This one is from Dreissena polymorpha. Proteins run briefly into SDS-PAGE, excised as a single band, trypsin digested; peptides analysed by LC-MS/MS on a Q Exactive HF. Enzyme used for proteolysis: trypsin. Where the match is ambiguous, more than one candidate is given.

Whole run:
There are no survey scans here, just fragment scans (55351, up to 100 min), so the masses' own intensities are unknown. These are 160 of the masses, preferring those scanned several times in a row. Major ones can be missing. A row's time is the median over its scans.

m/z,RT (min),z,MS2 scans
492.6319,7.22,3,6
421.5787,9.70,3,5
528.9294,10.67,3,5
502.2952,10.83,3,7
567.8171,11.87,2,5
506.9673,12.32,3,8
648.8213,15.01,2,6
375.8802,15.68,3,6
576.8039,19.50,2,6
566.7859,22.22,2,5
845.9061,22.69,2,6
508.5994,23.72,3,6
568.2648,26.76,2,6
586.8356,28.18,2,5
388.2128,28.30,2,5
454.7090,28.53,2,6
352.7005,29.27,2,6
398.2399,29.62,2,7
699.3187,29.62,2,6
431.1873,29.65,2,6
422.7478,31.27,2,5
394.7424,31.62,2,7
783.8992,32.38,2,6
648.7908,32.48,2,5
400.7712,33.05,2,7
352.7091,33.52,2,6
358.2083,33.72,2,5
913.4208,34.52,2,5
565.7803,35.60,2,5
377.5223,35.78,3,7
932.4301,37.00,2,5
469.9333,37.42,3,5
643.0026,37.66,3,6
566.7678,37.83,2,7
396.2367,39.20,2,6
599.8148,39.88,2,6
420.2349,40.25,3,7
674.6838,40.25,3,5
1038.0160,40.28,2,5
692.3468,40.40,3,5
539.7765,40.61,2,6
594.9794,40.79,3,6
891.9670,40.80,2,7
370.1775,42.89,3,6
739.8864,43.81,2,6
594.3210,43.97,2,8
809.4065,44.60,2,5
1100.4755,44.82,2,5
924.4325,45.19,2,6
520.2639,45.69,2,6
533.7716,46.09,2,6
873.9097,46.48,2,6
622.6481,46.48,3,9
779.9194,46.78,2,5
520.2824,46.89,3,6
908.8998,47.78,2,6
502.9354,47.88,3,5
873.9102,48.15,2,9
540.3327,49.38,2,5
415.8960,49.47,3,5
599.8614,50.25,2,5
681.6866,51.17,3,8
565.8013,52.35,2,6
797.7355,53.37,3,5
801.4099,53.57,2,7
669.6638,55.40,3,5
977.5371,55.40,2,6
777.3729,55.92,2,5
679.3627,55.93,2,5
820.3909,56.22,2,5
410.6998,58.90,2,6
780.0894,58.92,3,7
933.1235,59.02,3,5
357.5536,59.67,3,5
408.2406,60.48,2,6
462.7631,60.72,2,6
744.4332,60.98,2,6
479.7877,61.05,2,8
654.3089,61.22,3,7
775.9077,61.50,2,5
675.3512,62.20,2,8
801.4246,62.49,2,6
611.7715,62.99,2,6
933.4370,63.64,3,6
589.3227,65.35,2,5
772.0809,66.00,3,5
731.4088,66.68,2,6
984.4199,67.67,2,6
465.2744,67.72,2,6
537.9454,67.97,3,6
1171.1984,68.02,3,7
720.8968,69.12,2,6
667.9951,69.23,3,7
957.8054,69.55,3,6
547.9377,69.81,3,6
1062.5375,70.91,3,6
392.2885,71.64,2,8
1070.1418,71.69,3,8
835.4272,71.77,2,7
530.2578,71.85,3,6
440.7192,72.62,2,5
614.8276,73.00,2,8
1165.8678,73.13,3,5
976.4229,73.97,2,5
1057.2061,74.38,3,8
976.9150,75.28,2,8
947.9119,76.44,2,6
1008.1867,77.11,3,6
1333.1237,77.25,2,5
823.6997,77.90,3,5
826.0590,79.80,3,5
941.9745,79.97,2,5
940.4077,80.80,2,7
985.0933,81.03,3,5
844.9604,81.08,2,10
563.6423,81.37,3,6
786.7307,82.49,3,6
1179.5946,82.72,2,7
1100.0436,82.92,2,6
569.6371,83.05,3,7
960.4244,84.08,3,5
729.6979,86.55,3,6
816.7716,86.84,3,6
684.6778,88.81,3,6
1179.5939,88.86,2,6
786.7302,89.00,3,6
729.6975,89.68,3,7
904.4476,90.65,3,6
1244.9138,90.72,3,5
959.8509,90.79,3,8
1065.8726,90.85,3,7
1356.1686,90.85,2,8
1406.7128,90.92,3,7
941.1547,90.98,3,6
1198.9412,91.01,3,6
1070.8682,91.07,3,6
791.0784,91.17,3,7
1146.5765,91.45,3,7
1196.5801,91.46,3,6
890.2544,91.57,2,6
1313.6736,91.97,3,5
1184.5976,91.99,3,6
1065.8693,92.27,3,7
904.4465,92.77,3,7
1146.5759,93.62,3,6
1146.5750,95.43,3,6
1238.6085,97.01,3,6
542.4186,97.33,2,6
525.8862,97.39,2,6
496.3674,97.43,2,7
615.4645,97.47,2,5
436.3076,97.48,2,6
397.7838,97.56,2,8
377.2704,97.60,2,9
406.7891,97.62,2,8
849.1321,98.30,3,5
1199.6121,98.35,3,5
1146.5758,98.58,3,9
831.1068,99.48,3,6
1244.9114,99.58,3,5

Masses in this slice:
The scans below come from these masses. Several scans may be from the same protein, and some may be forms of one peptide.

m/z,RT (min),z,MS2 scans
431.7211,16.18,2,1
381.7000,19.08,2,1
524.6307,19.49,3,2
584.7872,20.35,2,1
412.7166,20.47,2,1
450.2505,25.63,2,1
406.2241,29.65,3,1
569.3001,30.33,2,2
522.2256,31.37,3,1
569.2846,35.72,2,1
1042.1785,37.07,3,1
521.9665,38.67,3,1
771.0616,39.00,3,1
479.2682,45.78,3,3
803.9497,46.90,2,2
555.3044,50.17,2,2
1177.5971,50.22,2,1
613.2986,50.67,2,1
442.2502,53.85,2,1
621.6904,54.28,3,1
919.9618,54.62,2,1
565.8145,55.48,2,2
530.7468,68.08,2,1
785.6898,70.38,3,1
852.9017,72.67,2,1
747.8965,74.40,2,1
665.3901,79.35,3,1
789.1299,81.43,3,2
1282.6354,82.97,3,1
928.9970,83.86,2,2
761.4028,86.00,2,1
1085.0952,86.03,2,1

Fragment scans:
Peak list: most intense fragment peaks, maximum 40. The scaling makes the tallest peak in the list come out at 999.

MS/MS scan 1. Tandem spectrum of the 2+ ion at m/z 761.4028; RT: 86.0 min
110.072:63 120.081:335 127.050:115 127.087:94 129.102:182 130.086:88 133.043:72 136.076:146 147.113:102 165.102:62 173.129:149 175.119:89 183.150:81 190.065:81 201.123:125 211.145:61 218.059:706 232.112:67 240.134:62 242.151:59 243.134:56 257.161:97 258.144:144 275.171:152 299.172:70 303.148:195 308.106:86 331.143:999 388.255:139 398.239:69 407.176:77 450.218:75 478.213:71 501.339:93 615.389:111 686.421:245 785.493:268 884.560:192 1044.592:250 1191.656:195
Matched peaks: 147.113 y1 +K | 275.171 y2 +Q | 388.255 y3 +L | 501.339 y4 +L | 615.389 y5 +N | 686.421 y6 +A | 785.493 y7 +V | 884.560 y8 +V | 1044.592 y9 +C[Carbamidomethyl] | 1191.656 y10 +F | 218.059 b2 +C[Carbamidomethyl]G | 331.143 b3 +L | 478.213 b4 +F | 129.102 y1-H2O | 130.086 y1-NH3 | 257.161 y2-H2O | 258.144 y2-NH3 | 133.043 a1 | 190.065 a2 | 303.148 a3 | 450.218 a4 | 242.151 internal-LQ | 299.172 internal-ANL | 308.106 internal-FC[Carbamidomethyl] | 398.239 internal-VANL | 407.176 internal-FC[Carbamidomethyl]V | 120.081 imm. F
Candidate peptides:
* C[Carbamidomethyl]GLFC[Carbamidomethyl]VVANLLQK: near certain
From: protein-tyrosine-phosphatase (DPMN_080709, A0A9D4BU30)

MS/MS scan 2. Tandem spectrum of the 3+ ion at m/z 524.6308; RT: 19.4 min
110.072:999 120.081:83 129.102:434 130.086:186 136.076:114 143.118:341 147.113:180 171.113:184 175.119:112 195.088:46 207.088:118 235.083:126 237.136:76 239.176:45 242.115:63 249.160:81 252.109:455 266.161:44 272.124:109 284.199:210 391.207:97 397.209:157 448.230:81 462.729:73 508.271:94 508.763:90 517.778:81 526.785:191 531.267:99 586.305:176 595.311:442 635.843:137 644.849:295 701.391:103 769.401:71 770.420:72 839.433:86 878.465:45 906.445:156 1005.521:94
Matched peaks: 147.113 y1 +K | 839.433 y9 | 526.785 y11^2+ +GR | 595.311 y12^2+ +H | 701.391 y14^2+ +IV | 171.113 b2 +GL | 284.199 b3 +I | 644.849 b14^2+ | 129.102 y1-H2O | 130.086 y1-NH3 | 266.161 y2-H2O | 517.778 y11-H2O^2+ | 586.305 y12-H2O^2+ | 635.843 b14-H2O^2+ | 143.118 a2 | 195.088 internal-HG | 237.136 internal-VH | 242.115 internal-PSG | 110.072 imm. H
Candidate peptides:
* GLIVHGRPSGGISGHK: very likely
From: Malic enzyme NAD-binding domain-containing protein (DPMN_050874, A0A9D4CIQ5)

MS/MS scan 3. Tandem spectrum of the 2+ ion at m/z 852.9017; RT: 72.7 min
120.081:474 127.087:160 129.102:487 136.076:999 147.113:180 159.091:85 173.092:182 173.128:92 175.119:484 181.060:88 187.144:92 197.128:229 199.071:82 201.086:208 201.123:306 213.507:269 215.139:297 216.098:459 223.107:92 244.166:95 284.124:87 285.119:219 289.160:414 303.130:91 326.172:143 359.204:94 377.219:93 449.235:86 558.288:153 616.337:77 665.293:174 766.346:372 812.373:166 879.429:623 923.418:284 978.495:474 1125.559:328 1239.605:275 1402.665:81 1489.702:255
Matched peaks: 175.119 y1 +R | 289.160 y3 +GG | 665.293 y6 +NFD | 766.346 y7 +T | 879.429 y8 +L | 978.495 y9 +V | 1125.559 y10 +F | 1239.605 y11 +N | 1402.665 y12 +Y | 1489.702 y13 +S | 216.098 b2 +SQ | 303.130 b3 +S | 199.071 b2-NH3 | 285.119 b3-H2O | 187.144 internal-LT-CO | 197.128 internal-LT-H2O | 215.139 internal-LT | 120.081 imm. F | 136.076 imm. Y
Candidate peptides:
* SQSYNFVLTNFDGGR: near certain
From: UDENN domain-containing protein (DPMN_008496, A0A9D4MYH5)

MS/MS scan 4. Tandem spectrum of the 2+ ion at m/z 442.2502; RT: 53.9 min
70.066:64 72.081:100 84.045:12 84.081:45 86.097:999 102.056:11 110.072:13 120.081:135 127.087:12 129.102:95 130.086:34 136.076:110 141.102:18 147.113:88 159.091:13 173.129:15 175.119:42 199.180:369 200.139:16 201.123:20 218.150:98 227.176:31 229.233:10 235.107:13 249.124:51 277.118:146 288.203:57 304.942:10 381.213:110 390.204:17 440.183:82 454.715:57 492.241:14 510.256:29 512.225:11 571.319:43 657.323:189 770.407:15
Matched peaks: 147.113 y1 +K | 218.150 y2 +A | 381.213 y3 +Y | 510.256 y4 +E | 657.323 y5 +F | 770.407 y6 +I | 227.176 b2 +LI | 129.102 y1-H2O | 130.086 y1-NH3 | 200.139 y2-H2O | 201.123 y2-NH3 | 492.241 y4-H2O | 199.180 a2 | 235.107 internal-YA | 249.124 internal-FE-CO | 277.118 internal-FE | 390.204 internal-IFE | 440.183 internal-FEY | 84.045 imm. E-H2O | 84.081 imm. K-NH3 | 86.097 imm. L/I | 102.056 imm. E | 120.081 imm. F | 136.076 imm. Y
Candidate peptides:
* LIFEYAK: near certain
From: CNH domain-containing protein (DPMN_102057, A0A9D4LKJ9)

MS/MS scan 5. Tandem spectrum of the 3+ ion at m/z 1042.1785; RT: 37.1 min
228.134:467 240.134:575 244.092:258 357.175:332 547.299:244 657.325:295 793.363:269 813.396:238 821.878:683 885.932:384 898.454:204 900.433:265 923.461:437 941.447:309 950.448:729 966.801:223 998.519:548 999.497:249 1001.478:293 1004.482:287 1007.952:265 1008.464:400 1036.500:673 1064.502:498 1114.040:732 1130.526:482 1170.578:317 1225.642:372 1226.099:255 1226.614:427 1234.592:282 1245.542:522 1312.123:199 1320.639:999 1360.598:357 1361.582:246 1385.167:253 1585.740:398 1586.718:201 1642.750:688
Matched peaks: no assignments
Candidate peptides: no peptide assigned

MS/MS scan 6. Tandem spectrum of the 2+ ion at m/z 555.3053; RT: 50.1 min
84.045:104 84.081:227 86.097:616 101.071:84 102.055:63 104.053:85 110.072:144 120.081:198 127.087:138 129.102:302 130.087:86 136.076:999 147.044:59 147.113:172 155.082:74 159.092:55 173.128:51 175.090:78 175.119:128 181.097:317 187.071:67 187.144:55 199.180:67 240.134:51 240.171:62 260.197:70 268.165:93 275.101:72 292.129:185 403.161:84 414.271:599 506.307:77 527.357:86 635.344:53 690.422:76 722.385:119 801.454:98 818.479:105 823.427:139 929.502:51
Matched peaks: 147.113 y1 +K | 260.197 y2 +I | 414.271 y4 +PG | 527.357 y5 +L | 690.422 y6 +Y | 818.479 y7 +Q | 292.129 b2 +YQ | 129.102 y1-H2O | 130.087 y1-NH3 | 801.454 y7-NH3 | 929.502 y8-NH3 | 275.101 b2-NH3 | 403.161 b3-NH3 | 127.087 internal-PG-CO | 155.082 internal-PG | 268.165 internal-LPG | 84.045 imm. Q-NH3 | 84.081 imm. K-NH3 | 86.097 imm. L/I | 101.071 imm. Q | 136.076 imm. Y
Candidate peptides:
* YQQYLPGIK: near certain
From: Adenosylhomocysteinase (DPMN_193102, A0A9D3Y3L3)

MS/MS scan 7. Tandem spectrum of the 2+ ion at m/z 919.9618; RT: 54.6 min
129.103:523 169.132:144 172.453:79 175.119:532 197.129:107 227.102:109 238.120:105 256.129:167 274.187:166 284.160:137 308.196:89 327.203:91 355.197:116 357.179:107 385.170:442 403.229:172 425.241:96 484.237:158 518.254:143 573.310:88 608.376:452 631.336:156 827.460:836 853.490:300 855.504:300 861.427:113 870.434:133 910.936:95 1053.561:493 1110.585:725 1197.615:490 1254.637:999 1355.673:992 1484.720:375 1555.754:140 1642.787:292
Matched peaks: 175.119 y1 +R | 274.187 y2 +V | 403.229 y3 +E | 518.254 y4 +D | 631.336 y5 +L | 827.460 y7 +PV | 1053.561 y9 +PE | 1110.585 y10 +G | 1197.615 y11 +S | 1254.637 y12 +G | 1355.673 y13 +T | 1484.720 y14 +E | 1555.754 y15 +A | 1642.787 y16 +S | 870.434 y17^2+ +P | 197.129 b2 +VP | 284.160 b3 +S | 355.197 b4 +A | 484.237 b5 +E | 861.427 y17-H2O^2+ | 169.132 a2 | 327.203 a4 | 227.102 internal-PE | 238.120 internal-PSA-H2O | 256.129 internal-PSA | 385.170 internal-PSAE | 425.241 internal-PVLD
Candidate peptides:
* VPSAETGSGPEPVLDEVR: near certain
From: Ataxin-3 homolog (DPMN_095771, A0A9D4L8K9)

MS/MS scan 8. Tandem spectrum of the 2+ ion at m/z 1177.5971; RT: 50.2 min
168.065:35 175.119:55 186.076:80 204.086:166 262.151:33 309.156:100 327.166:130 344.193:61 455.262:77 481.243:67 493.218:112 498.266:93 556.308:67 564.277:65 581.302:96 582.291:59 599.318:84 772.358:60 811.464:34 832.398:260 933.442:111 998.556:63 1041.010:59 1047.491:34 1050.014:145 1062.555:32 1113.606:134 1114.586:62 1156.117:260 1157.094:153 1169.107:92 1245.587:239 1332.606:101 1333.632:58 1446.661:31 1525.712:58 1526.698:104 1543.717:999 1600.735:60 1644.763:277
Matched peaks: 175.119 y1 +R | 262.151 y2 +S | 493.218 y4 +C[Carbamidomethyl]A | 832.398 y7 +PLE | 933.442 y8 +T | 1047.491 y9 +N | 1245.587 y11 +PT | 1332.606 y12 +S | 1446.661 y13 +N | 1543.717 y14 +P | 772.358 y14^2+ | 1644.763 y15 +T | 1050.014 y19^2+ | 811.464 b7 | 1525.712 y14-H2O | 1526.698 y14-NH3 | 1041.010 y19-H2O^2+ | 309.156 internal-PTQ-H2O | 327.166 internal-PTQ | 455.262 internal-PTQK | 556.308 internal-PTQKT
Candidate peptides:
* [Carbamyl]-VLPTQKTPNSPTNTPLEC[Carbamidomethyl]ASR: likely
* VLPTQK[Carbamyl]TPNSPTNTPLEC[Carbamidomethyl]ASR: long shot
From: WSC domain-containing protein (DPMN_146492, A0A9D4FAE9)

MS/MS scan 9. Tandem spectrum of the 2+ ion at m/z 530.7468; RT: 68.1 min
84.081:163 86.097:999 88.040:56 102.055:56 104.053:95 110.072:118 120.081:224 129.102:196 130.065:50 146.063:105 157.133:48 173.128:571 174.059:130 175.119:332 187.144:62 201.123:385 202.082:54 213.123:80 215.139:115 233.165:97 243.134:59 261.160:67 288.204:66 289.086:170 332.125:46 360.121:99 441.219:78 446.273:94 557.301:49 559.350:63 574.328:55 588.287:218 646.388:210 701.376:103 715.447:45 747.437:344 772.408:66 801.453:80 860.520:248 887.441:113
Matched peaks: 175.119 y1 +R | 441.219 y3 +HE | 588.287 y4 +F | 701.376 y5 +I | 772.408 y6 +A | 887.441 y7 +D | 174.059 b1 +[Acetyl]-M | 289.086 b2 +D | 360.121 b3 +A | 146.063 a1 | 332.125 a3 | 233.165 internal-IF-CO | 261.160 internal-IF | 86.097 imm. L/I | 88.040 imm. D | 102.055 imm. E | 104.053 imm. M | 110.072 imm. H | 120.081 imm. F
Candidate peptides:
* [Acetyl]-MDAIFHER: near certain
From: Ataxin-3 homolog (DPMN_095771, A0A9D4L8K9)

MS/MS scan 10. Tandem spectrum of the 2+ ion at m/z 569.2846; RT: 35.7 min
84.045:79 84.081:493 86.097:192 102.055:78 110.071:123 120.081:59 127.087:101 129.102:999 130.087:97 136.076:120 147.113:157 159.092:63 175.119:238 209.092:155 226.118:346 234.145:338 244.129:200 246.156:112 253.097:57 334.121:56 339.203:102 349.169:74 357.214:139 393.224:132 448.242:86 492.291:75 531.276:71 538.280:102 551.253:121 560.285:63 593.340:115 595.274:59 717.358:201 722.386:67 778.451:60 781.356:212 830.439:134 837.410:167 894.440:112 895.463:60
Matched peaks: 147.113 y1 +K | 234.145 y2 +S | 349.169 y3 +D | 448.242 y4 +V | 595.274 y5 +M[Oxidation] | 781.356 y6 +W | 894.440 y7 +I | 244.129 b2 +DK | 357.214 b3 +I | 129.102 y1-H2O | 130.087 y1-NH3 | 531.276 y5-CH4SO | 717.358 y6-CH4SO | 830.439 y7-CH4SO | 226.118 b2-H2O | 339.203 b3-H2O | 560.285 precursor-H2O^2+ | 84.081 imm. K-NH3 | 86.097 imm. L/I | 159.092 imm. W
Candidate peptides:
* DKIWM[Oxidation]VDSK: near certain
From: Malic enzyme NAD-binding domain-containing protein (DPMN_050874, A0A9D4CIQ5)

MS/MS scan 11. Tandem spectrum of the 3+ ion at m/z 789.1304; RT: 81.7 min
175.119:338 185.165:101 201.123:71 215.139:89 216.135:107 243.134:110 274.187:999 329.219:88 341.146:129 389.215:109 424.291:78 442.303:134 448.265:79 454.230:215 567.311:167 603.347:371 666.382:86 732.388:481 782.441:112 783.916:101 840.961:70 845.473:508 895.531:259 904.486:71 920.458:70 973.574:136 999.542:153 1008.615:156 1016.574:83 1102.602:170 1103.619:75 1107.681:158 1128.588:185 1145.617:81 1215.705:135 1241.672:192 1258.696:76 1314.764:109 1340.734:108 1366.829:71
Matched peaks: 175.119 y1 +R | 274.187 y2 +V | 389.215 y3 +D | 603.347 y5 +TL | 732.388 y6 +E | 845.473 y7 +L | 1016.574 y8 +K[Carbamyl] | 1145.617 y9 +E | 1258.696 y10 +L | 201.123 b2 +IS | 329.219 b3 +K | 442.303 b4 +L | 782.441 b7 +PEN | 895.531 b8 +L | 448.265 b8^2+ | 1008.615 b9 +I | 1107.681 b10 +V | 999.542 y8-NH3 | 1128.588 y9-NH3 | 1241.672 y10-NH3 | 1340.734 y11-NH3 | 424.291 b4-H2O | 215.139 internal-TL | 216.135 internal-SK | 243.134 internal-LE | 341.146 internal-PEN | 454.230 internal-LPEN | 567.311 internal-PENLI | 666.382 internal-PENLIV
Candidate peptides:
* ISKLPENLIVLEK[Carbamyl]LETLDVR: very likely
From: Uncharacterized protein (DPMN_001921, A0A9D4RQR9)

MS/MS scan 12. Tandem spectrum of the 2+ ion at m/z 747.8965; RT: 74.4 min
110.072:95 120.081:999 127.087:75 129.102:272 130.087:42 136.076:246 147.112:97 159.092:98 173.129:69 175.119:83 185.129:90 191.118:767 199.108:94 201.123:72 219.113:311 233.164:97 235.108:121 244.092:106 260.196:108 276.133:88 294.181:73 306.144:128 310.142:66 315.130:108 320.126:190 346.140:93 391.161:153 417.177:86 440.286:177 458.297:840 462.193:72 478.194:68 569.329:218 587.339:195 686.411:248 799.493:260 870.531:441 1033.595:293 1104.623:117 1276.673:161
Matched peaks: 147.112 y1 +K | 260.196 y2 +L | 458.297 y4 +PT | 587.339 y5 +E | 686.411 y6 +V | 799.493 y7 +L | 870.531 y8 +A | 1033.595 y9 +Y | 1104.623 y10 +A | 1276.673 y12 +GD | 219.113 b2 +AF | 276.133 b3 +G | 391.161 b4 +D | 462.193 b5 +A | 129.102 y1-H2O | 130.087 y1-NH3 | 440.286 y4-H2O | 569.329 y5-H2O | 191.118 a2 | 185.129 internal-AL | 199.108 internal-PT | 235.108 internal-AY | 244.092 internal-GDA | 306.144 internal-AYA | 320.126 internal-FGD | 120.081 imm. F | 136.076 imm. Y
Candidate peptides:
* AFGDAYALVEPTLK: near certain
From: VPS13-like middle region domain-containing protein (DPMN_028970, A0A9D4LY91)

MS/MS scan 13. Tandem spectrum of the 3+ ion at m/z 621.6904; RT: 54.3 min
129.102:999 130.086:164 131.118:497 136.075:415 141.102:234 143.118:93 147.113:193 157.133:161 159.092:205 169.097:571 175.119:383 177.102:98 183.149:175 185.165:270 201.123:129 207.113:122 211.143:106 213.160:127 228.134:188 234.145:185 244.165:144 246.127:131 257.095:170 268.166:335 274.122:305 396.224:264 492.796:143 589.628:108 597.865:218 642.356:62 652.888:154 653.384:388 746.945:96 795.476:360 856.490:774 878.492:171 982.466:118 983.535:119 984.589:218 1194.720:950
Matched peaks: 175.119 y1 +R | 856.490 y7 | 984.589 y8 +K | 492.796 y8^2+ | 1194.720 y10 +PI | 597.865 y10^2+ | 746.945 y13^2+ +AVQ | 795.476 y14^2+ +P | 274.122 b2 +LC[Carbamidomethyl] | 652.888 y11-H2O^2+ | 653.384 y11-NH3^2+ | 246.127 a2 | 268.166 internal-PAV | 396.224 internal-PAVQ
Candidate peptides:
* LC[Carbamidomethyl]PAVQPIKPQLITER: very likely
From: Ataxin-3 homolog (DPMN_095771, A0A9D4L8K9)

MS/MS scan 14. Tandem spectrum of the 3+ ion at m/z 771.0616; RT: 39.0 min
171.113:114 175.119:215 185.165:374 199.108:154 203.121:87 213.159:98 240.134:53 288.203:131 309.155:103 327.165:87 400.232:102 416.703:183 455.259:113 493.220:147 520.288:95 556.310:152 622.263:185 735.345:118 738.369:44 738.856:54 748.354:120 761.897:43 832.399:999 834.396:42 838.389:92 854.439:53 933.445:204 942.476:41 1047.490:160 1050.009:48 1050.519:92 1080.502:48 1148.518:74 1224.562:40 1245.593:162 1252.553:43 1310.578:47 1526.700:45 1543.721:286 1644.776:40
Matched peaks: 175.119 y1 +R | 493.220 y4 +C[Carbamidomethyl]AS | 622.263 y5 +E | 735.345 y6 +L | 832.399 y7 +P | 416.703 y7^2+ | 933.445 y8 +T | 1047.490 y9 +N | 1245.593 y11 +PT | 1543.721 y14 +PNS | 1644.776 y15 +T | 1050.009 y19^2+ | 213.159 b2 +VL | 1526.700 y14-NH3 | 185.165 a2 | 171.113 internal-PT-CO | 199.108 internal-PT | 309.155 internal-PTQ-H2O | 327.165 internal-PTQ | 455.259 internal-PTQK | 556.310 internal-PTQKT | 1050.519 y19^2+ isotope
Candidate peptides:
* VLPTQKTPNSPTNTPLEC[Carbamidomethyl]ASR: near certain
From: WSC domain-containing protein (DPMN_146492, A0A9D4FAE9)

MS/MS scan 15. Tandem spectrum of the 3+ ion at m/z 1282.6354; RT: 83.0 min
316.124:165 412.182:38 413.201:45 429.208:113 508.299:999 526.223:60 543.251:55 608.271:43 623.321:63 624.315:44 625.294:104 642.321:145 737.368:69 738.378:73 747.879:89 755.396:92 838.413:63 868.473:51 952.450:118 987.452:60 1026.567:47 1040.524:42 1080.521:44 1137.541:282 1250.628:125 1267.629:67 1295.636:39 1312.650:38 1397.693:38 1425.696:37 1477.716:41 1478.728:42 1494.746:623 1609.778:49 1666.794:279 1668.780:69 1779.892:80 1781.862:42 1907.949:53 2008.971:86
Matched peaks: 508.299 y4 | 623.321 y5 +D | 737.368 y6 +N | 838.413 y7 +T | 952.450 y8 +N | 1080.521 y9 +Q | 1137.541 y10 +G | 1250.628 y11 +L | 1397.693 y12 +F | 1494.746 y13 +P | 747.879 y13^2+ | 1609.778 y14 +D | 1666.794 y15 +G | 1779.892 y16 +I | 1907.949 y17 +Q | 2008.971 y18 +T | 1267.629 y23^2+ | 316.124 b3 +NSN | 429.208 b4 +I | 543.251 b5 +N | 642.321 b6 +V | 755.396 b7 +L | 1312.650 b12 | 1477.716 y13-NH3 | 412.182 b4-NH3 | 526.223 b5-NH3 | 624.315 b6-H2O | 625.294 b6-NH3 | 738.378 b7-NH3 | 1295.636 b12-NH3 | 413.201 internal-TVDP | 1478.728 y13-NH3 isotope
Candidate peptides:
* NSNINVLNQTVDPVSELTQIGDPFLGQNTNDPHVR: near certain
From: WW domain-containing protein (DPMN_135025, A0A9D4FYD8)

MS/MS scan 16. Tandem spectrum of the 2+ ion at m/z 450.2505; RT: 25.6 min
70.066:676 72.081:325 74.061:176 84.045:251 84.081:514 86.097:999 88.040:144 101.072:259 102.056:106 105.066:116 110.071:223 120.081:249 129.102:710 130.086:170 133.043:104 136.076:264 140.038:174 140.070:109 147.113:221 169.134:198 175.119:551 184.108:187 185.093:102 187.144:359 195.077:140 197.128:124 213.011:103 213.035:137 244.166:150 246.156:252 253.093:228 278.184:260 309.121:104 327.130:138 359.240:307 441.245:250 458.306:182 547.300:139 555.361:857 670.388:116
Matched peaks: 175.119 y1 +R | 246.156 y2 +A | 359.240 y3 +I | 458.306 y4 +V | 555.361 y5 +P | 278.184 y5^2+ | 670.388 y6 +D | 327.130 b3-H2O | 101.072 a1 | 441.245 precursor-H2O^2+ | 169.134 internal-PV-CO | 197.128 internal-PV | 70.066 imm. P | 72.081 imm. V | 74.061 imm. T | 84.045 imm. Q-NH3 | 86.097 imm. L/I | 88.040 imm. D
Candidate peptides:
* QTDPVIAR: near certain
From: CNH domain-containing protein (DPMN_102057, A0A9D4LKJ9)

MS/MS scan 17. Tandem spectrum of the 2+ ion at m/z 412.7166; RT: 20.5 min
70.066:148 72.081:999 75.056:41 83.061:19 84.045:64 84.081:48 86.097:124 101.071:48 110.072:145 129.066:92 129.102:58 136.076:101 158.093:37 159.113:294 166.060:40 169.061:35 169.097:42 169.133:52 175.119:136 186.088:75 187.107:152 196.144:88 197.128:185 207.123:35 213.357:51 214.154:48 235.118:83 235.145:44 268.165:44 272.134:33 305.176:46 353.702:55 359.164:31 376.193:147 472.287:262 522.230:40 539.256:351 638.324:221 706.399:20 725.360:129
Matched peaks: 175.119 y1 +R | 376.193 y3 +SN | 539.256 y4 +Y | 638.324 y5 +V | 725.360 y6 +S | 187.107 b2 +VS | 158.093 y1-NH3 | 272.134 y2-NH3 | 359.164 y3-NH3 | 522.230 y4-NH3 | 169.097 b2-H2O | 268.165 b3-H2O | 159.113 a2 | 72.081 imm. V | 136.076 imm. Y
Candidate peptides:
* VSVYSNR: near certain
From: WSC domain-containing protein (DPMN_146492, A0A9D4FAE9)

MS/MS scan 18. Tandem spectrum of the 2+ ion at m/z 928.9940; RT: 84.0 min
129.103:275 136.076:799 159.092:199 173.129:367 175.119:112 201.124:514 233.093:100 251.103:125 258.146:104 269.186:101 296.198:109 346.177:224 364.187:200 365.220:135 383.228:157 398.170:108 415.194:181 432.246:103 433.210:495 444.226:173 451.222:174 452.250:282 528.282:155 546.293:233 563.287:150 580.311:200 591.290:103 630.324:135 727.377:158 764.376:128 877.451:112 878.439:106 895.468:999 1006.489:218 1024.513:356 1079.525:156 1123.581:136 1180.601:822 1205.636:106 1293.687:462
Matched peaks: 452.250 y4 | 580.311 y5 +Q | 727.377 y6 +F | 895.468 y8 +PA | 1024.513 y9 +E | 1123.581 y10 +V | 1180.601 y11 +G | 1293.687 y12 +L | 201.124 b2 +SL | 364.187 b3 +Y | 451.222 b4 +S | 129.103 y1-H2O | 563.287 y5-NH3 | 877.451 y8-H2O | 878.439 y8-NH3 | 346.177 b3-H2O | 433.210 b4-H2O | 546.293 b5-H2O | 173.129 a2 | 233.093 internal-YS-H2O | 251.103 internal-YS | 444.226 internal-PAFQ | 591.290 internal-PAFQF | 136.076 imm. Y
Candidate peptides:
* SLYSILGVEPAFQFGTK: near certain
From: Uncharacterized protein (DPMN_001921, A0A9D4RQR9)

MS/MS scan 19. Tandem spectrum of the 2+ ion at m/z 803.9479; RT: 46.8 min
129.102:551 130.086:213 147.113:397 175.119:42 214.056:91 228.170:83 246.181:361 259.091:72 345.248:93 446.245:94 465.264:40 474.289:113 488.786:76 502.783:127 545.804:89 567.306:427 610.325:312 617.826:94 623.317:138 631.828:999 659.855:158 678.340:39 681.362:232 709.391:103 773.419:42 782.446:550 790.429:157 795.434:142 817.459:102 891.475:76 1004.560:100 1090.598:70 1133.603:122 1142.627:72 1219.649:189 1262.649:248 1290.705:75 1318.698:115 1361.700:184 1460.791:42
Matched peaks: 147.113 y1 +K | 246.181 y2 +V | 345.248 y3 +V | 474.289 y4 +E | 817.459 y7 +TLE | 1142.627 y10 +PID | 465.264 b3 +K[Carbamyl]HR | 790.429 b6 +PID | 891.475 b7 +T | 446.245 b7^2+ | 1004.560 b8 +L | 502.783 b8^2+ | 1133.603 b9 +E | 567.306 b9^2+ | 1262.649 b10 +E | 631.828 b10^2+ | 1361.700 b11 +V | 681.362 b11^2+ | 1460.791 b12 +V | 129.102 y1-H2O | 130.086 y1-NH3 | 228.170 y2-H2O | 709.391 y12-H2O^2+ | 623.317 b10-NH3^2+ | 795.434 precursor-NH3^2+ | 259.091 internal-EE
Candidate peptides:
* K[Carbamyl]HRPIDTLEEVVK: very likely
From: Malic enzyme NAD-binding domain-containing protein (DPMN_050874, A0A9D4CIQ5)

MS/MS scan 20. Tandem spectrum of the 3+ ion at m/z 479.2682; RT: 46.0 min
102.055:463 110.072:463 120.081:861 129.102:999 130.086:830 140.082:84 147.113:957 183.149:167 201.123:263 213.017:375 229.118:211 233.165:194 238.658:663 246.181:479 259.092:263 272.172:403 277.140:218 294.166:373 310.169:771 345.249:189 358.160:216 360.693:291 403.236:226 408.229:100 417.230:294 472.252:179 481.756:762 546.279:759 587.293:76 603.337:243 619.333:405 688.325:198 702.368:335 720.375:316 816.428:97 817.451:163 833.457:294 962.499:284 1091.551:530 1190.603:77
Against scan 19, this peptide measures about 171.10 Da lighter. The peaks in common include that scan's y1, y2, y3 and y7. Shifted by that mass, divided by the ion's charge: scan 19's b3 to 294.166 (b2 here), b6 to 619.333 (b5 here), b7 to 720.375 (b6 here), b7^2+ to 360.693 (b6^2+ here), b8 to 833.457 (b7 here).
Matched peaks: 147.113 y1 +K | 246.181 y2 +V | 345.249 y3 +V | 603.337 y5 +EE | 817.451 y7 +TL | 294.166 b2 +HR | 619.333 b5 +PID | 310.169 b5^2+ | 720.375 b6 +T | 360.693 b6^2+ | 833.457 b7 +L | 417.230 b7^2+ | 962.499 b8 +E | 481.756 b8^2+ | 1091.551 b9 +E | 546.279 b9^2+ | 1190.603 b10 +V | 129.102 y1-H2O | 130.086 y1-NH3 | 277.140 b2-NH3 | 702.368 b6-H2O | 816.428 b7-NH3 | 408.229 b7-H2O^2+ | 587.293 b10-NH3^2+ | 201.123 internal-ID-CO | 229.118 internal-ID | 259.092 internal-EE | 358.160 internal-EEV | 102.055 imm. E | 110.072 imm. H
Candidate peptides:
* HRPIDTLEEVVK: near certain
From: Malic enzyme NAD-binding domain-containing protein (DPMN_050874, A0A9D4CIQ5)

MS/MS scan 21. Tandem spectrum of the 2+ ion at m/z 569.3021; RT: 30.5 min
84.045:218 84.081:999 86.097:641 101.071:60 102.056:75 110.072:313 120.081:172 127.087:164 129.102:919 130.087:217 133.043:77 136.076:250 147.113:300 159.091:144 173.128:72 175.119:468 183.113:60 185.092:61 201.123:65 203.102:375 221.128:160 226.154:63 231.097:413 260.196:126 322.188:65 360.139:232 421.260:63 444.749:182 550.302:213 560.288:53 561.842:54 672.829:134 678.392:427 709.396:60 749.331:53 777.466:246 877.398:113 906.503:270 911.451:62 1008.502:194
Matched peaks: 175.119 y1 +R | 322.188 y2 +F | 421.260 y3 +V | 550.302 y4 +E | 678.392 y5 +K | 777.466 y6 +V | 906.503 y7 +E | 231.097 b2 +TE | 360.139 b3 +E | 444.749 y7-H2O^2+ | 203.102 a2 | 560.288 precursor-NH3^2+ | 84.045 imm. E-H2O | 84.081 imm. K-NH3 | 102.056 imm. E | 120.081 imm. F
Candidate peptides:
* TEEVKEVFR with an M+1 precursor: near certain
From: Uncharacterized protein (DPMN_104521, A0A9D4K1R0)

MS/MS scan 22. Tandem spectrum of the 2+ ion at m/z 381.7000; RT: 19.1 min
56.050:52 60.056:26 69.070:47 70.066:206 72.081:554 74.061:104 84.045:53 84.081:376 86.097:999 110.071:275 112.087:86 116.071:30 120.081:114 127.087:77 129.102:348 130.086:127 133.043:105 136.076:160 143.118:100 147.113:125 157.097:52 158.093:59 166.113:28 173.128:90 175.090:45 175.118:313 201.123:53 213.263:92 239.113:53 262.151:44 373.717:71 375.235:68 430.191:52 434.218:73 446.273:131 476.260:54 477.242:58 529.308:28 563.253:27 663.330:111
Matched peaks: 175.118 y1 +R | 262.151 y2 +S | 375.235 y3 +L | 446.273 y4 +A | 663.330 y6 +GC[Carbamidomethyl] | 157.097 b2 +VG | 158.093 y1-NH3 | 129.102 a2 | 173.128 internal-LS-CO | 201.123 internal-LS | 72.081 imm. V | 86.097 imm. L/I | 112.087 imm. R-NH3 | 133.043 imm. C(cam)
Candidate peptides:
* VGC[Carbamidomethyl]ALSR: near certain
From: SCP domain-containing protein (DPMN_187403, A0A9D4DN97)

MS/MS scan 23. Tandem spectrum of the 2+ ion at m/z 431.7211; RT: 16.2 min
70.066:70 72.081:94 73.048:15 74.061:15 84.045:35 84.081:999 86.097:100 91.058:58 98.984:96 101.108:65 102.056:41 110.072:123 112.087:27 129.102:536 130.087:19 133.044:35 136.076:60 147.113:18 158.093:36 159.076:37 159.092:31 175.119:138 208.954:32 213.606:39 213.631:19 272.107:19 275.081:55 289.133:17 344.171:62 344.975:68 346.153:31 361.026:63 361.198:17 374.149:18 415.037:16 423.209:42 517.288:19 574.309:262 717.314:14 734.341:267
Matched peaks: 175.119 y1 +R | 361.198 y2 +W | 517.288 y4 +GV | 574.309 y5 +G | 734.341 y6 +C[Carbamidomethyl] | 289.133 b2 +KC[Carbamidomethyl] | 346.153 b3 +G | 158.093 y1-NH3 | 344.171 y2-NH3 | 717.314 y6-NH3 | 272.107 b2-NH3 | 101.108 a1 | 423.209 precursor-NH3^2+ | 275.081 internal-C[Carbamidomethyl]GG | 374.149 internal-C[Carbamidomethyl]GGV | 72.081 imm. V | 84.081 imm. K-NH3 | 112.087 imm. R-NH3 | 133.044 imm. C(cam) | 159.092 imm. W
Candidate peptides:
* KC[Carbamidomethyl]GGVWR: near certain
From: WSC domain-containing protein (DPMN_146492, A0A9D4FAE9)

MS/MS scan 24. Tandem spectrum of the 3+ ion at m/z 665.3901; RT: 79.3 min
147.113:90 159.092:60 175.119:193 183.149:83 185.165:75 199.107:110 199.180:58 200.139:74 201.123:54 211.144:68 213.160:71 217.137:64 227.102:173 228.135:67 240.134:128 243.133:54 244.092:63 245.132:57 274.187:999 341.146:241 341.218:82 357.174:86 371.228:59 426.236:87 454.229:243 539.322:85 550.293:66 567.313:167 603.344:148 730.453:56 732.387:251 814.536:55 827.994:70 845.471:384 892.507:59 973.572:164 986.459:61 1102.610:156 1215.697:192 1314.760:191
Relative to scan 11, the neutral mass is about 371.22 Da lighter. The peaks in common include that scan's y1, y2, y5, y6 and y7.
Matched peaks: 175.119 y1 +R | 274.187 y2 +V | 603.344 y5 +TLD | 732.387 y6 +E | 845.471 y7 +L | 973.572 y8 +K | 1102.610 y9 +E | 1215.697 y10 +L | 1314.760 y11 +V | 827.994 y14^2+ +NLI | 892.507 y15^2+ +E | 211.144 b2 +LP | 454.229 b4 +EN | 567.313 b5 +L | 183.149 a2 | 426.236 a4 | 539.322 a5 | 185.165 internal-IV-CO | 199.107 internal-PE-CO | 200.139 internal-NL-CO | 213.160 internal-IV | 227.102 internal-PE | 228.135 internal-NL | 243.133 internal-LE | 244.092 internal-EN | 341.146 internal-PEN | 341.218 internal-NLI | 357.174 internal-ENL | 371.228 internal-LEK
Candidate peptides:
* LPENLIVLEKLETLDVR: near certain
From: Uncharacterized protein (DPMN_001921, A0A9D4RQR9)

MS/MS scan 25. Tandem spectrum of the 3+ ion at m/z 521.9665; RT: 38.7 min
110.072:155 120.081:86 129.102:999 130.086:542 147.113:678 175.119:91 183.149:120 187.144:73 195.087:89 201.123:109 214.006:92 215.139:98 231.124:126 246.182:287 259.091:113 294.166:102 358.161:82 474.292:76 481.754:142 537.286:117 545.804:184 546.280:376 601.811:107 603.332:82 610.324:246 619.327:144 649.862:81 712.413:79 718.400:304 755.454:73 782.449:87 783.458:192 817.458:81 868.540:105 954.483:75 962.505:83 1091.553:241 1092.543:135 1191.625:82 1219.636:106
Relative to scan 19, this peptide measures about 43.00 Da lighter. Recurring here: scan 19's y1, y2, y4 and y7. Moved by the same mass, divided by the ion's charge: scan 19's b9^2+ to 545.804, b10 to 1219.636, b10^2+ to 610.324.
Matched peaks: 147.113 y1 +K | 246.182 y2 +V | 474.292 y4 +EV | 603.332 y5 +E | 817.458 y7 +TL | 649.862 y11^2+ | 718.400 y12^2+ +H | 545.804 b9^2+ | 1219.636 b10 +E | 610.324 b10^2+ | 129.102 y1-H2O | 130.086 y1-NH3 | 537.286 b9-NH3^2+ | 601.811 b10-NH3^2+ | 782.449 precursor^2+ | 187.144 internal-TL-CO | 215.139 internal-TL | 259.091 internal-EE | 294.166 internal-HR | 358.161 internal-EEV | 110.072 imm. H
Candidate peptides:
* KHRPIDTLEEVVK: near certain
From: Malic enzyme NAD-binding domain-containing protein (DPMN_050874, A0A9D4CIQ5)

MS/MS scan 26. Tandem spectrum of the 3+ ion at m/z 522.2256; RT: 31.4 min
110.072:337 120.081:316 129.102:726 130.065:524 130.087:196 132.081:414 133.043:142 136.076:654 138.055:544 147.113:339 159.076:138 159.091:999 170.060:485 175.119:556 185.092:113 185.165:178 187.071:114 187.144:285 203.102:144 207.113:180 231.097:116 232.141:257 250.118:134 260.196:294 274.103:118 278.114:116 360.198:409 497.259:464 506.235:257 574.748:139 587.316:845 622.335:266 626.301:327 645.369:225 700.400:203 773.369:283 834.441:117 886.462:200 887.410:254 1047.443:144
Matched peaks: 175.119 y1 +R | 232.141 y2 +G | 360.198 y3 +Q | 497.259 y4 +H | 626.301 y5 +E | 773.369 y6 +F | 887.410 y7 +N | 1047.443 y8 +C[Carbamidomethyl] | 574.748 y9^2+ +T | 110.072 imm. H | 120.081 imm. F | 133.043 imm. C(cam) | 159.091 imm. W
Candidate peptides:
* WTETC[Carbamidomethyl]NFEHQGR: near certain
From: SCP domain-containing protein (DPMN_187403, A0A9D4DN97)

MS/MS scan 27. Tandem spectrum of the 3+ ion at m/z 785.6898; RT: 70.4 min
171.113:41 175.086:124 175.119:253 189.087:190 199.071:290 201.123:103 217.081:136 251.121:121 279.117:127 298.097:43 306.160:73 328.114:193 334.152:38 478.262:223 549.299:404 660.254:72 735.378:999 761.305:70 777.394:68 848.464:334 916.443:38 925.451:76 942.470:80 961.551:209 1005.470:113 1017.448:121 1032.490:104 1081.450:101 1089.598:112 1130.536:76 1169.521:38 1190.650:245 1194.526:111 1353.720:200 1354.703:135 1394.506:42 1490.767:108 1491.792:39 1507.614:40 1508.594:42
Matched peaks: 175.119 y1 +R | 478.262 y4 +TTT | 549.299 y5 +A | 735.378 y6 +W | 848.464 y7 +I | 961.551 y8 +L | 1089.598 y9 +Q | 1190.650 y10 +T | 1353.720 y11 +Y | 1490.767 y12 +H | 925.451 y16^2+ | 1005.470 y17^2+ +C[Carbamidomethyl] | 217.081 b2 +DT | 1394.506 b12 | 916.443 y16-H2O^2+ | 199.071 b2-H2O | 328.114 b3-H2O | 189.087 a2 | 298.097 internal-C[Carbamidomethyl]H
Candidate peptides:
* DTEC[Carbamidomethyl]GAAC[Carbamidomethyl]HYTQLIWATTTR: near certain
From: SCP domain-containing protein (DPMN_187403, A0A9D4DN97)

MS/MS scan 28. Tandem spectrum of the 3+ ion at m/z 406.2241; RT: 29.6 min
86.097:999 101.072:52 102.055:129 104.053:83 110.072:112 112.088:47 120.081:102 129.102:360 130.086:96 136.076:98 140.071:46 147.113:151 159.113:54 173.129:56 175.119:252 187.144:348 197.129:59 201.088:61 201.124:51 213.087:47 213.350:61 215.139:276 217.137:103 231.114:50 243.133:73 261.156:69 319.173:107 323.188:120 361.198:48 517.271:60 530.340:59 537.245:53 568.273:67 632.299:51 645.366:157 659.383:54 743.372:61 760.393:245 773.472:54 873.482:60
Matched peaks: 147.113 y1 +K | 261.156 y2 +N | 645.366 y5 +VRE | 323.188 y5^2+ | 760.393 y6 +D | 873.482 y7 +L | 243.133 b2 +LE | 129.102 y1-H2O | 130.086 y1-NH3 | 743.372 y6-NH3 | 215.139 a2 | 86.097 imm. L/I | 102.055 imm. E | 112.088 imm. R-NH3
Candidate peptides:
* LETLDVRENK: near certain
From: Uncharacterized protein (DPMN_001921, A0A9D4RQR9)

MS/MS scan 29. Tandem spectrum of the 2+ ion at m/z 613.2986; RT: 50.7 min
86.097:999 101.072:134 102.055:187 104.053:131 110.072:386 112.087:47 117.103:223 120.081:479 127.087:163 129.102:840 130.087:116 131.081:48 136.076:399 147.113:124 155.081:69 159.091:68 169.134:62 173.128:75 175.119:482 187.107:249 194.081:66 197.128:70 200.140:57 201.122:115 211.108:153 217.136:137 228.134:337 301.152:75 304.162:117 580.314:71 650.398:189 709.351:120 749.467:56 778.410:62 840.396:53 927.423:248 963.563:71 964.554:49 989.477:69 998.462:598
Matched peaks: 175.119 y1 +R | 580.314 y4 +EYL | 709.351 y5 +E | 840.396 y6 +M | 927.423 y7 +S | 998.462 y8 +A | 228.134 b2 +VQ | 211.108 b2-NH3 | 200.140 a2 | 86.097 imm. L/I | 101.072 imm. Q | 102.055 imm. E | 104.053 imm. M | 112.087 imm. R-NH3 | 136.076 imm. Y
Candidate peptides:
* VQASMEEYLR: near certain
From: CNH domain-containing protein (DPMN_102057, A0A9D4LKJ9)

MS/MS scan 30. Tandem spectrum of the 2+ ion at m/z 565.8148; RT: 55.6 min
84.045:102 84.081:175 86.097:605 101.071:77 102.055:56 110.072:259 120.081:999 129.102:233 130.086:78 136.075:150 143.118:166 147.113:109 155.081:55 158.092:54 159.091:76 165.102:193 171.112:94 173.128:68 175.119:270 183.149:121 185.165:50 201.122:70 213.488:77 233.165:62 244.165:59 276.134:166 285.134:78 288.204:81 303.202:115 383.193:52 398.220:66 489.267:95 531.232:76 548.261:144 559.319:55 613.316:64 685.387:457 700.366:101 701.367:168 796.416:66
Matched peaks: 147.113 y1 +K | 303.202 y3 +GV | 489.267 y5 +AD | 685.387 y7 +PV | 171.112 b2 +GL | 129.102 y1-H2O | 130.086 y1-NH3 | 796.416 y8-NH3 | 398.220 y8-H2O^2+ | 143.118 a2 | 276.134 internal-FQ | 383.193 internal-PVAD | 84.045 imm. Q-NH3 | 84.081 imm. K-NH3 | 86.097 imm. L/I | 101.071 imm. Q | 120.081 imm. F
Candidate peptides:
* GLFQPVADGVK: near certain
From: NADH-ubiquinone oxidoreductase chain 1 (ND1, A0A7D6W4N9)

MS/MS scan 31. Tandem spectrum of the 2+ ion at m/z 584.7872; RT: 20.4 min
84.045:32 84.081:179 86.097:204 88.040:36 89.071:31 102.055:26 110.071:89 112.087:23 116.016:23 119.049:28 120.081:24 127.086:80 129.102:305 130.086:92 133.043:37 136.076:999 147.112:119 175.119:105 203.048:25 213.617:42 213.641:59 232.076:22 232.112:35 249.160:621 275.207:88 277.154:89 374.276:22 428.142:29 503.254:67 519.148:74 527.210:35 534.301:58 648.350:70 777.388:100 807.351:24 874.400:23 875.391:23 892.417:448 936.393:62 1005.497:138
Matched peaks: 147.112 y1 +K | 275.207 y2 +K | 374.276 y3 +V | 534.301 y4 +C[Carbamidomethyl] | 648.350 y5 +N | 777.388 y6 +E | 892.417 y7 +D | 1005.497 y8 +L | 503.254 y8^2+ | 277.154 b2 +YL | 129.102 y1-H2O | 130.086 y1-NH3 | 874.400 y7-H2O | 875.391 y7-NH3 | 249.160 a2 | 519.148 internal-DENC[Carbamidomethyl] | 84.045 imm. E-H2O | 84.081 imm. K-NH3 | 86.097 imm. L/I | 88.040 imm. D | 102.055 imm. E | 133.043 imm. C(cam) | 136.076 imm. Y
Candidate peptides:
* YLDENC[Carbamidomethyl]VKK: near certain
From: Adenosylhomocysteinase (DPMN_193102, A0A9D3Y3L3)

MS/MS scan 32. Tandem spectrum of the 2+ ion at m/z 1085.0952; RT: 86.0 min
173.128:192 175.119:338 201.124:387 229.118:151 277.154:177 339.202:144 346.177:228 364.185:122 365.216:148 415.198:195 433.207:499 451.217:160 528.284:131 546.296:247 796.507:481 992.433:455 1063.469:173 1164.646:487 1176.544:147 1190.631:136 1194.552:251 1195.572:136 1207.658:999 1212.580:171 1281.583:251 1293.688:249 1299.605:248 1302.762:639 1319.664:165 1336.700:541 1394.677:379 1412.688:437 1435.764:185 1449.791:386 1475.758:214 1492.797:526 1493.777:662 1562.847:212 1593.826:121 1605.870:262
Compared with scan 18, the neutral mass is about 312.20 Da heavier. The peaks in common include that scan's b2, b3 and b4. Shifted by that mass: that scan's y8 to 1207.658 (y10 here), y9 to 1336.700 (y11 here), y10 to 1435.764 (y12 here), y11 to 1492.797 (y13 here), y12 to 1605.870 (y14 here).
Matched peaks: 175.119 y1 +R | 1207.658 y10 | 1336.700 y11 +E | 1435.764 y12 +V | 1492.797 y13 +G | 1605.870 y14 +L | 201.124 b2 +SL | 364.185 b3 +Y | 451.217 b4 +S | 1190.631 y10-NH3 | 1319.664 y11-NH3 | 1475.758 y13-NH3 | 346.177 b3-H2O | 433.207 b4-H2O | 546.296 b5-H2O | 173.128 a2 | 229.118 internal-VE | 277.154 internal-LY
Candidate peptides:
* SLYSILGVEPAFQFGTK[Carbamyl]LR: very likely
From: Uncharacterized protein (DPMN_001921, A0A9D4RQR9)

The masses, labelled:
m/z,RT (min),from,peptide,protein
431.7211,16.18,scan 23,KC[Carbamidomethyl]GGVWR,WSC domain-containing protein (A0A9D4FAE9)
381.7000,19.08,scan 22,VGC[Carbamidomethyl]ALSR,SCP domain-containing protein (A0A9D4DN97)
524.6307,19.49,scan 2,GLIVHGRPSGGISGHK,Malic enzyme NAD-binding domain-containing protein (A0A9D4CIQ5)
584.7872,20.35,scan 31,YLDENC[Carbamidomethyl]VKK,Adenosylhomocysteinase (A0A9D3Y3L3)
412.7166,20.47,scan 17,VSVYSNR,WSC domain-containing protein (A0A9D4FAE9)
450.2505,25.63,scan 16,QTDPVIAR,CNH domain-containing protein (A0A9D4LKJ9)
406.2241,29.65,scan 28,LETLDVRENK,Uncharacterized protein (A0A9D4RQR9)
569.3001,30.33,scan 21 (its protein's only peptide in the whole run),TEEVKEVFR with an M+1 precursor,Uncharacterized protein (A0A9D4K1R0) (rests on one peptide)
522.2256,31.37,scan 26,WTETC[Carbamidomethyl]NFEHQGR,SCP domain-containing protein (A0A9D4DN97)
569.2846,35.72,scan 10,DKIWM[Oxidation]VDSK,Malic enzyme NAD-binding domain-containing protein (A0A9D4CIQ5)
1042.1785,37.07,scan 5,unknown,-
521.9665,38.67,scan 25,KHRPIDTLEEVVK,Malic enzyme NAD-binding domain-containing protein (A0A9D4CIQ5)
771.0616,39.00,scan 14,VLPTQKTPNSPTNTPLEC[Carbamidomethyl]ASR,WSC domain-containing protein (A0A9D4FAE9)
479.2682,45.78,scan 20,HRPIDTLEEVVK,Malic enzyme NAD-binding domain-containing protein (A0A9D4CIQ5)
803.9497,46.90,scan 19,K[Carbamyl]HRPIDTLEEVVK,Malic enzyme NAD-binding domain-containing protein (A0A9D4CIQ5)
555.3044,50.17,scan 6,YQQYLPGIK,Adenosylhomocysteinase (A0A9D3Y3L3)
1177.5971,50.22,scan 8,[Carbamyl]-VLPTQKTPNSPTNTPLEC[Carbamidomethyl]ASR (site uncertain),WSC domain-containing protein (A0A9D4FAE9)
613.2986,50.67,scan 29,VQASMEEYLR,CNH domain-containing protein (A0A9D4LKJ9)
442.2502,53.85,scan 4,LIFEYAK,CNH domain-containing protein (A0A9D4LKJ9)
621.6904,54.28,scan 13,LC[Carbamidomethyl]PAVQPIKPQLITER,Ataxin-3 homolog (A0A9D4L8K9)
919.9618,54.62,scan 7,VPSAETGSGPEPVLDEVR,Ataxin-3 homolog (A0A9D4L8K9)
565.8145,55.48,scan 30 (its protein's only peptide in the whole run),GLFQPVADGVK,ND1 (rests on one peptide)
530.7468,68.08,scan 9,[Acetyl]-MDAIFHER,Ataxin-3 homolog (A0A9D4L8K9)
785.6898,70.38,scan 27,DTEC[Carbamidomethyl]GAAC[Carbamidomethyl]HYTQLIWATTTR,SCP domain-containing protein (A0A9D4DN97)
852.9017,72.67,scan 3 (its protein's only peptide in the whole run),SQSYNFVLTNFDGGR,UDENN domain-containing protein (A0A9D4MYH5) (rests on one peptide)
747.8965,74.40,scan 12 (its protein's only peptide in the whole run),AFGDAYALVEPTLK,VPS13-like middle region domain-containing protein (A0A9D4LY91) (rests on one peptide)
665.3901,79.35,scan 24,LPENLIVLEKLETLDVR,Uncharacterized protein (A0A9D4RQR9)
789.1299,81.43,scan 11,ISKLPENLIVLEK[Carbamyl]LETLDVR,Uncharacterized protein (A0A9D4RQR9)
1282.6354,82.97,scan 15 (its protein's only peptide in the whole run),NSNINVLNQTVDPVSELTQIGDPFLGQNTNDPHVR,WW domain-containing protein (A0A9D4FYD8) (rests on one peptide)
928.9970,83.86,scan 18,SLYSILGVEPAFQFGTK,Uncharacterized protein (A0A9D4RQR9)
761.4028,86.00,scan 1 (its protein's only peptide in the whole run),C[Carbamidomethyl]GLFC[Carbamidomethyl]VVANLLQK,protein-tyrosine-phosphatase (A0A9D4BU30) (rests on one peptide)
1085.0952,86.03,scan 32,SLYSILGVEPAFQFGTK[Carbamyl]LR,Uncharacterized protein (A0A9D4RQR9)

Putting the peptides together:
- Scans 2, 10, 19, 20 and 25: 4 peptides of Malic enzyme NAD-binding domain-containing protein (DPMN_050874, A0A9D4CIQ5). These scans cover residues 13-37 and 43-55 of its 70 residues.
- Scans 4, 16 and 29: 3 peptides of CNH domain-containing protein (DPMN_102057, A0A9D4LKJ9). These scans cover residues 16-23, 376-382 and 456-465 of its 715 residues.
- Scans 6 and 31: 2 peptides of Adenosylhomocysteinase (DPMN_193102, A0A9D3Y3L3). These scans cover residues 144-152 and 311-319 of its 433 residues.
- Scans 7, 9 and 13: 3 peptides of Ataxin-3 homolog (DPMN_095771, A0A9D4L8K9). These scans cover residues 1-8, 182-197 and 320-337 of its 408 residues.
- Scans 8, 14, 17 and 23: 3 peptides of WSC domain-containing protein (DPMN_146492, A0A9D4FAE9). These scans cover residues 130-143 and 158-178 of its 232 residues.
- Scans 11, 18, 24, 28 and 32: 5 peptides of Uncharacterized protein (DPMN_001921, A0A9D4RQR9). These scans cover residues 95-117 and 223-241 of its 309 residues.
- Scans 22, 26 and 27: 3 peptides of SCP domain-containing protein (DPMN_187403, A0A9D4DN97). These scans cover residues 66-77 and 116-142 of its 200 residues.